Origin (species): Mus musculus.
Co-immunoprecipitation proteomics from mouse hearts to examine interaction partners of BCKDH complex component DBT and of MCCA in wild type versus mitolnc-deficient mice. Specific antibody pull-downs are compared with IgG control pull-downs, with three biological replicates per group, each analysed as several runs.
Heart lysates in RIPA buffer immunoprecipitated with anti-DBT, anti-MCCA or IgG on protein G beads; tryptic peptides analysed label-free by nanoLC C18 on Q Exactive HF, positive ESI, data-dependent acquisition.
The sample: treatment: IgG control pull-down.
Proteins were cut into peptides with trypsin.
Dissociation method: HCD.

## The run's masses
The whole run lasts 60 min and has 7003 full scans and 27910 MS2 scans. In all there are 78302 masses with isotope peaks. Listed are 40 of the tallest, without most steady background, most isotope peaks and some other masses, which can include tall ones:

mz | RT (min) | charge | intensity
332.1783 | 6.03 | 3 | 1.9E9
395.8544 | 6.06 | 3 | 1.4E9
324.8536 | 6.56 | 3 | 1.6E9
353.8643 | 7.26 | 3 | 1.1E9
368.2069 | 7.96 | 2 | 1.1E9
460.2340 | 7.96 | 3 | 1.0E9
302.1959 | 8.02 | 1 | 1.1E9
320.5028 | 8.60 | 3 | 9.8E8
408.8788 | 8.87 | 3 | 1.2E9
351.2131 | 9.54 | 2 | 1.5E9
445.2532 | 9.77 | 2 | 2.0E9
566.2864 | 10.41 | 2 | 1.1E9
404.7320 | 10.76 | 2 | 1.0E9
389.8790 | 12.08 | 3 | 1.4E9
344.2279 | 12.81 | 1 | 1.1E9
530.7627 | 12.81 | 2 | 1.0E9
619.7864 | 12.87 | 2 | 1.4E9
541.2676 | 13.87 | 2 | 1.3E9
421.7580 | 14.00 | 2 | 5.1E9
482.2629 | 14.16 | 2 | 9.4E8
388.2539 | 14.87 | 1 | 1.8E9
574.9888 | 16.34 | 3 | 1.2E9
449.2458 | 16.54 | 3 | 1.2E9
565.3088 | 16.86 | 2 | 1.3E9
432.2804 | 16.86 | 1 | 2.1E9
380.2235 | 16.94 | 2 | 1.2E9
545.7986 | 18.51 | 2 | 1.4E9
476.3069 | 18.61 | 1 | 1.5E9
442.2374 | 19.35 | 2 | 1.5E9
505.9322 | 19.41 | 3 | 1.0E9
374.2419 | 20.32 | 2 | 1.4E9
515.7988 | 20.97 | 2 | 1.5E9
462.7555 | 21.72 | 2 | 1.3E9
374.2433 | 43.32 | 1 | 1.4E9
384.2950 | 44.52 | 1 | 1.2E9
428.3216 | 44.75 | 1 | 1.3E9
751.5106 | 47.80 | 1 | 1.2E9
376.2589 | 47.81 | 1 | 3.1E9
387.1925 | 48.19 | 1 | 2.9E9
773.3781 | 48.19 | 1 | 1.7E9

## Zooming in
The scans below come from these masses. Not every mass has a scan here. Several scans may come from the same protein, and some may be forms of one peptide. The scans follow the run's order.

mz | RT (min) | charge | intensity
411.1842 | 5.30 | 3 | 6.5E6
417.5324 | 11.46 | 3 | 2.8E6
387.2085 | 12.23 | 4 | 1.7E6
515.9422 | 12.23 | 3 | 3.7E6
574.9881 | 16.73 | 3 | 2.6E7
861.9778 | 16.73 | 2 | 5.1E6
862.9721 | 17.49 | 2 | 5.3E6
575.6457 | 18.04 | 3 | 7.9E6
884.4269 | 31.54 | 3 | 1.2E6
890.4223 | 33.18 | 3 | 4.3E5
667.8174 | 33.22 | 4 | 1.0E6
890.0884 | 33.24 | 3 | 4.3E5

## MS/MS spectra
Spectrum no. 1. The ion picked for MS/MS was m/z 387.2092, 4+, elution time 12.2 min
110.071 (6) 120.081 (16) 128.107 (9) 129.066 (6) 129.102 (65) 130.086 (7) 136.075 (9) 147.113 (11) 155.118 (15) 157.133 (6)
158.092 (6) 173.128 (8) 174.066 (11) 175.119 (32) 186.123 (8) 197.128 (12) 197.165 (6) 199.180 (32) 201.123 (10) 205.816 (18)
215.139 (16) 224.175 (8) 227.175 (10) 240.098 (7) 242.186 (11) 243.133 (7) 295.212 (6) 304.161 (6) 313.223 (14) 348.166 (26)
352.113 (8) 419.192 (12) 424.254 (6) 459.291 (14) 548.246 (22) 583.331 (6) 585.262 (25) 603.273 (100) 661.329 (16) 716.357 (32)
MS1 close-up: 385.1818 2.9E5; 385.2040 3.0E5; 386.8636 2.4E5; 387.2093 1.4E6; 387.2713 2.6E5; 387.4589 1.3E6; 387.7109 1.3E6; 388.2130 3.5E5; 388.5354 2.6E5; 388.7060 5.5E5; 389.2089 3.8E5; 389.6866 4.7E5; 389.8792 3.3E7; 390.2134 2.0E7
First choice: KLAEQELIETSER (0.90)
Fragment assignments:
* 158.092 = y1-17
* 175.119 = y1
* 224.175 = b2-18
* 242.186 = b2
* 295.212 = b3-18
* 304.161 = y2
* 313.223 = b3
* 424.254 = b4-18
* 603.273 = y5-18
* 716.357 = y6-18

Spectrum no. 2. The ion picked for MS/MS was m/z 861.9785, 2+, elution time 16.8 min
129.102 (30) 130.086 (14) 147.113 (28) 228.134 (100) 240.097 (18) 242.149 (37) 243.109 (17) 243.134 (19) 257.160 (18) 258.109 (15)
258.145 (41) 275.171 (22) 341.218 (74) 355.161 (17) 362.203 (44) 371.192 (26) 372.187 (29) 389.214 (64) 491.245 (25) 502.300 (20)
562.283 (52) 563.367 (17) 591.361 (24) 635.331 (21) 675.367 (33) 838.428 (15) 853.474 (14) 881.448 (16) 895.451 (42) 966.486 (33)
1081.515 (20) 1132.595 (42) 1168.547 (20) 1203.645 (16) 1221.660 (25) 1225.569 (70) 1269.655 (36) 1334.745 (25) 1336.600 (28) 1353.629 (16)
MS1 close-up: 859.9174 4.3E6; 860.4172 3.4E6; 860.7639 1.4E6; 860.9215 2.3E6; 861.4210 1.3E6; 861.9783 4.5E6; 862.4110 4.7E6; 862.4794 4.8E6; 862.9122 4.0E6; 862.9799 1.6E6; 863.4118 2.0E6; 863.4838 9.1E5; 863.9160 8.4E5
First choice: VQLLHSQNTSLINQK (0.99)
Fragment assignments:
* 129.102 = y1-18
* 130.086 = y1-17
* 147.113 = y1
* 228.134 = b2
* 243.109 = internal-QN
* 257.160 = y2-18
* 258.145 = y2-17
* 275.171 = y2
* 341.218 = b3
* 372.187 = y3-17
* 389.214 = y3
* 502.300 = y4
* 563.367 = a5
* 591.361 = b5
* 635.331 = y11(2+)
* 1132.595 = y10
* 1203.645 = b11-18
* 1221.660 = b11
* 1269.655 = y11
* 1334.745 = b12
Probably co-isolated: AGLEQGSDAGYLAESQK, 2+, precursor 862.41. Ions: b3 242.149, y3 362.203, b4 371.192, y4 491.245, y5 562.283, y6 675.367, y7 838.428, y8 895.451, y9 966.486, y10 1081.515, y11 1168.547, y12 1225.569, y13 1353.629

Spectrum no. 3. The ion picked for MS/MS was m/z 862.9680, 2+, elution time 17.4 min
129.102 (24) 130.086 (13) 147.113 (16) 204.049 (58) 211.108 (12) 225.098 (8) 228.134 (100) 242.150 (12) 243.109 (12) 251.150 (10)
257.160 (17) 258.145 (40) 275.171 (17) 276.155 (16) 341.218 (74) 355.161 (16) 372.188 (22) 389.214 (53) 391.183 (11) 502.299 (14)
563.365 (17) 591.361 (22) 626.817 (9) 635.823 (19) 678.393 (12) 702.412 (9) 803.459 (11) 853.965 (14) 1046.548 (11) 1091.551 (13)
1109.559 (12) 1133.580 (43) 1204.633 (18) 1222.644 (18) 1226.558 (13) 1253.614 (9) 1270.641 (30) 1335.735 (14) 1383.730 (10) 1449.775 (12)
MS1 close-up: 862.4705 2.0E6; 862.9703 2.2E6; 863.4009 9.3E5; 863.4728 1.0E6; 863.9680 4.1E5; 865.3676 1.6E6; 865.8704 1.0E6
First choice: VQLLHSQN(deam)TSLINQK with an M+1 precursor (0.90)
Fragment assignments:
* 129.102 = y1-18
* 130.086 = y1-17
* 147.113 = y1
* 211.108 = b2-17
* 225.098 = internal-HS
* 228.134 = b2
* 242.150 = internal-QL
* 243.109 = internal-NQ
* 251.150 = internal-LH
* 257.160 = y2-18
* 258.145 = y2-17
* 275.171 = y2
* 341.218 = b3
* 372.188 = y3-17
* 389.214 = y3
* 502.299 = y4
* 563.365 = a5
* 591.361 = b5
* 626.817 = y11-18(2+)
* 635.823 = y11(2+)
* 678.393 = b6
* 702.412 = y6
* 803.459 = y7
* 853.965 = parent-17(2+)
* 1046.548 = y9
* 1091.551 = b10-18
* 1109.559 = b10
* 1133.580 = y10
* 1204.633 = b11-18
* 1222.644 = b11
* 1253.614 = y11-17
* 1270.641 = y11
* 1335.735 = b12
* 1383.730 = y12
* 1449.775 = b13

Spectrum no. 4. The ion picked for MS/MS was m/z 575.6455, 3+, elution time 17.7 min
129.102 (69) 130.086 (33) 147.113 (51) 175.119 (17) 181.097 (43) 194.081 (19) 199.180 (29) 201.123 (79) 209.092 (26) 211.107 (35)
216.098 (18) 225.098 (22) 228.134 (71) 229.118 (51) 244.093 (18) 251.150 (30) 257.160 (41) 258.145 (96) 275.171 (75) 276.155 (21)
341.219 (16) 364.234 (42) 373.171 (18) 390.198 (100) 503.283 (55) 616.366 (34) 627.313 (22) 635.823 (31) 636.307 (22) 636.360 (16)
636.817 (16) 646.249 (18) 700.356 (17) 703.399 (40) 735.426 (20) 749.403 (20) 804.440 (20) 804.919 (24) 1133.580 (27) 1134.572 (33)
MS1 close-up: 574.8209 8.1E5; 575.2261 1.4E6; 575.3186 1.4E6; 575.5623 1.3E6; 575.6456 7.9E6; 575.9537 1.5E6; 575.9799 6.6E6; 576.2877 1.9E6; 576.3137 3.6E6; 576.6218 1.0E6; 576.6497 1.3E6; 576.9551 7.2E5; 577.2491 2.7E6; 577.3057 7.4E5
First choice: VQLLHSQ(deam)NTSLIN(deam)QK (0.45) or VQLLHSQN(deam)TSLIN(deam)QK (0.35) or VQLLHSQNTSLIN(deam)QK with an M+1 precursor (0.05)
Fragment assignments for the leading candidate:
* 129.102 = y1-18
* 130.086 = y1-17
* 147.113 = y1
* 201.123 = internal-SL
* 211.107 = b2-17
* 216.098 = internal-NT
* 225.098 = internal-HS
* 228.134 = b2
* 229.118 = internal-IN(deam)
* 244.093 = internal-Q(deam)N
* 251.150 = internal-LH
* 257.160 = y2-18
* 258.145 = y2-17
* 275.171 = y2
* 341.219 = b3
* 364.234 = internal-LLH
* 373.171 = y3-17
* 390.198 = y3
* 503.283 = y4
* 616.366 = y5
* 627.313 = y11-18(2+)
* 703.399 = y6
* 749.403 = y13(2+)
* 804.440 = y7
* 804.919 = y14-17(2+)
* 1134.572 = y10

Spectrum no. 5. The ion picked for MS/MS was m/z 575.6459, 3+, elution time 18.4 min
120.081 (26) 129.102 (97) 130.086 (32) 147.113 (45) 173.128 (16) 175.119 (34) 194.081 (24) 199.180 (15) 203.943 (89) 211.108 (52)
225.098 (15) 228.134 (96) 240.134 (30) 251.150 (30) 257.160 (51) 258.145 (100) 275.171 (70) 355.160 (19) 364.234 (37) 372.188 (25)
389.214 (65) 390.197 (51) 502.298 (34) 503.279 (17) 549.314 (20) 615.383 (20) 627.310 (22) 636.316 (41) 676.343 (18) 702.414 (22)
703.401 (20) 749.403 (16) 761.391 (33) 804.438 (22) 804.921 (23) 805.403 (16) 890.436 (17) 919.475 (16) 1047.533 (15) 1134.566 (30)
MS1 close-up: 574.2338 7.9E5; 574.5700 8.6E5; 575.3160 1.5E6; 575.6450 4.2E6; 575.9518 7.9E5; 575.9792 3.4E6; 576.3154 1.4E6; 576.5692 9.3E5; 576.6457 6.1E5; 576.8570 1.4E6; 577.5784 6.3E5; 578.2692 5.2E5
First choice: VQLLHSQN(deam)TSLIN(deam)QK (0.40) or VQLLHSQ(deam)N(deam)TSLINQK (0.10)
Fragment assignments for the leading candidate:
* 129.102 = y1-18
* 130.086 = y1-17
* 147.113 = y1
* 211.108 = b2-17
* 225.098 = internal-HS
* 228.134 = b2
* 251.150 = internal-LH
* 257.160 = y2-18
* 258.145 = y2-17
* 275.171 = y2
* 364.234 = internal-LLH
* 372.188 = y3-18
* 390.197 = y3
* 503.279 = y4
* 627.310 = y11-18(2+)
* 636.316 = y11(2+)
* 703.401 = y6
* 749.403 = y13(2+)
* 804.438 = y7
* 804.921 = y14-17(2+)
* 919.475 = y8
* 1047.533 = y9
* 1134.566 = y10

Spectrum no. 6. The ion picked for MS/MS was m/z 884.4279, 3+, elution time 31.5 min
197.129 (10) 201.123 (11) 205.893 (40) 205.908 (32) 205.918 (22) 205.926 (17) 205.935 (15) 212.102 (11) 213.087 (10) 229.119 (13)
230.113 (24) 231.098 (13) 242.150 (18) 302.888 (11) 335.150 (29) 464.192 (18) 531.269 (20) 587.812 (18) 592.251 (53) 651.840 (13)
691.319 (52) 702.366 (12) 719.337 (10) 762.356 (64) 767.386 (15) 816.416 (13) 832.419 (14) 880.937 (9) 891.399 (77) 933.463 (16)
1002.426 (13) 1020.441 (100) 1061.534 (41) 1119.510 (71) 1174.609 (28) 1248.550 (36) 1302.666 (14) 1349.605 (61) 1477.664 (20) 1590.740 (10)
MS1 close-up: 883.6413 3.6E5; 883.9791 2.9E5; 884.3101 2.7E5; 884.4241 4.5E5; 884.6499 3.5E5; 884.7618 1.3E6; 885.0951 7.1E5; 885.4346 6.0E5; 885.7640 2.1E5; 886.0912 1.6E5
First choice: KKMESDLTQLQTEVEEAVQEC(cam)R (0.99)
Fragment assignments:
* 201.123 = internal-DL-28
* 212.102 = internal-TQ-18
* 213.087 = internal-TE-18
* 229.119 = internal-DL
* 230.113 = internal-TQ
* 231.098 = internal-TE
* 242.150 = internal-QL
* 335.150 = y2
* 464.192 = y3
* 531.269 = b9(2+)
* 587.812 = b10(2+)
* 592.251 = y4
* 651.840 = b11(2+)
* 691.319 = y5
* 702.366 = b12(2+)
* 719.337 = b6
* 762.356 = y6
* 816.416 = b14(2+)
* 832.419 = b7
* 880.937 = b15(2+)
* 891.399 = y7
* 933.463 = b8
* 1002.426 = y8-18
* 1020.441 = y8
* 1061.534 = b9
* 1119.510 = y9
* 1174.609 = b10
* 1248.550 = y10
* 1302.666 = b11
* 1349.605 = y11
* 1477.664 = y12
* 1590.740 = y13

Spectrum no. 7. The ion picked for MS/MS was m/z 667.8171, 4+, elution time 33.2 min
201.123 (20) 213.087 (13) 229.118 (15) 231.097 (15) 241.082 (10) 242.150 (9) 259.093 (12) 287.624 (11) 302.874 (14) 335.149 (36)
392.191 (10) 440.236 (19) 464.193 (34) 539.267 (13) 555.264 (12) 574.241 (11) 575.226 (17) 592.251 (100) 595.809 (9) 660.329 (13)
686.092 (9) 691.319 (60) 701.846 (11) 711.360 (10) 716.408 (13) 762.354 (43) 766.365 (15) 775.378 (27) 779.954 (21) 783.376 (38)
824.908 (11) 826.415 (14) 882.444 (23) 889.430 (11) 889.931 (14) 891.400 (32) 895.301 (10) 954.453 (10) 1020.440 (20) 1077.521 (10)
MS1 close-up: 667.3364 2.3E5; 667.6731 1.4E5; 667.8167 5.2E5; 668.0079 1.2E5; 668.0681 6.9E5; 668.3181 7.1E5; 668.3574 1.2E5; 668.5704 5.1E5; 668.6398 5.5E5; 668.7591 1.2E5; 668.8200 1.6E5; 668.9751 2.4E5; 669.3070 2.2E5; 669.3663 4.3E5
Compared with scan 6, this peptide measures about 16.98 Da heavier. Recurring here: that scan's y2, y3, y4, y5, y6, y7 and y8. Moved by the same mass, divided by the ion's charge: scan 6's b11(2+) to 660.329, b14(2+) to 824.908, b15(2+) to 889.430.
First choice: KKM(ox)ESDLTQLQ(deam)TEVEEAVQEC(cam)R (0.98)
Fragment assignments:
* 201.123 = internal-DL-28
* 213.087 = internal-Q(deam)T-18
* 229.118 = internal-DL
* 231.097 = internal-Q(deam)T
* 241.082 = internal-EE-18
* 242.150 = internal-QL
* 259.093 = internal-EE
* 287.624 = y4-18(2+)
* 335.149 = y2
* 464.193 = y3
* 539.267 = b9(2+)
* 574.241 = y4-18
* 575.226 = y4-17
* 592.251 = y4
* 595.809 = b10(2+)
* 660.329 = b11(2+)
* 691.319 = y5
* 701.846 = b12-18(2+)
* 762.354 = y6
* 766.365 = b13-18(2+)
* 775.378 = b13(2+)
* 824.908 = b14(2+)
* 889.430 = b15(2+)
* 889.931 = b15(2+) isotope
* 891.400 = y7
* 1020.440 = y8
* 1077.521 = b9

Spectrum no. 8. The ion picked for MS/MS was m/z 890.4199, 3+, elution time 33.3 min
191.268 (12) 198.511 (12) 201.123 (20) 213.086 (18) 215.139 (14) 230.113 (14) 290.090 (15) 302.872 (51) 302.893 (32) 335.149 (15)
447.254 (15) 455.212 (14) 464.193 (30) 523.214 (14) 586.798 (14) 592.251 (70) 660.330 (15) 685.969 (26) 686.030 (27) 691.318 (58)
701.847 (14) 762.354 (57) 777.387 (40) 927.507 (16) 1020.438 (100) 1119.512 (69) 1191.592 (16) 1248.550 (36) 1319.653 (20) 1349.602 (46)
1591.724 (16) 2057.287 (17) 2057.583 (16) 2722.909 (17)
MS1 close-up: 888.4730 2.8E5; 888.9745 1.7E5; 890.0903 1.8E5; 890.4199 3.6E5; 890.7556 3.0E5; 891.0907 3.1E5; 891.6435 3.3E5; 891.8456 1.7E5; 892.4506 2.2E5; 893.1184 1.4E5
First choice: KKM(ox)ESDLTQ(deam)LQTEVEEAVQEC(cam)R with an M+1 precursor (0.75) or KKM(ox)ESDLTQLQ(deam)TEVEEAVQEC(cam)R with an M+1 precursor (0.15)
Fragment assignments for the leading candidate:
* 215.139 = internal-LT
* 230.113 = internal-QT
* 335.149 = y2
* 464.193 = y3
* 592.251 = y4
* 660.330 = b11(2+)
* 691.318 = y5
* 701.847 = b12-18(2+)
* 762.354 = y6
* 1020.438 = y8
* 1119.512 = y9
* 1191.592 = b10
* 1248.550 = y10
* 1319.653 = b11
* 1349.602 = y11

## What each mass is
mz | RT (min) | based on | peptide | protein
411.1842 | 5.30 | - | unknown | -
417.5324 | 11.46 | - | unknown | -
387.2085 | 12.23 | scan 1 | KLAEQELIETSER | Myh6 (or a close relative)
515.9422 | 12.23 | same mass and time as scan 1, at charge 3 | KLAEQELIETSER | Myh6 (or a close relative)
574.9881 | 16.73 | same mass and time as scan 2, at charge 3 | VQLLHSQNTSLINQK | Myh6 (or a close relative)
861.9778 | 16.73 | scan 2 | VQLLHSQNTSLINQK | Myh6 (or a close relative)
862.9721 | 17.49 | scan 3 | VQLLHSQN(deam)TSLINQK with an M+1 precursor | Myh6 (or a close relative)
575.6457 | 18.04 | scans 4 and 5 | VQLLHSQ(deam)NTSLIN(deam)QK (modification uncertain) | Myh6 (or a close relative)
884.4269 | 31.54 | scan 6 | KKMESDLTQLQTEVEEAVQEC(cam)R | Myh6
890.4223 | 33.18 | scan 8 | KKM(ox)ESDLTQ(deam)LQTEVEEAVQEC(cam)R with an M+1 precursor (uncertain) | Myh6
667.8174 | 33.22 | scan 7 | KKM(ox)ESDLTQLQ(deam)TEVEEAVQEC(cam)R | Myh6
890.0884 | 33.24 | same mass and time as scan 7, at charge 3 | KKM(ox)ESDLTQLQ(deam)TEVEEAVQEC(cam)R | Myh6

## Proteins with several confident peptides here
- Scans 1, 2, 3, 4, 6, 7 and 8: 3 peptides of Myosin-6 (Myh6, Q02566). These scans cover residues 1702-1751 of its 1938 residues. 2 of the peptides could also come from a close relative. Scan 5 may belong here too.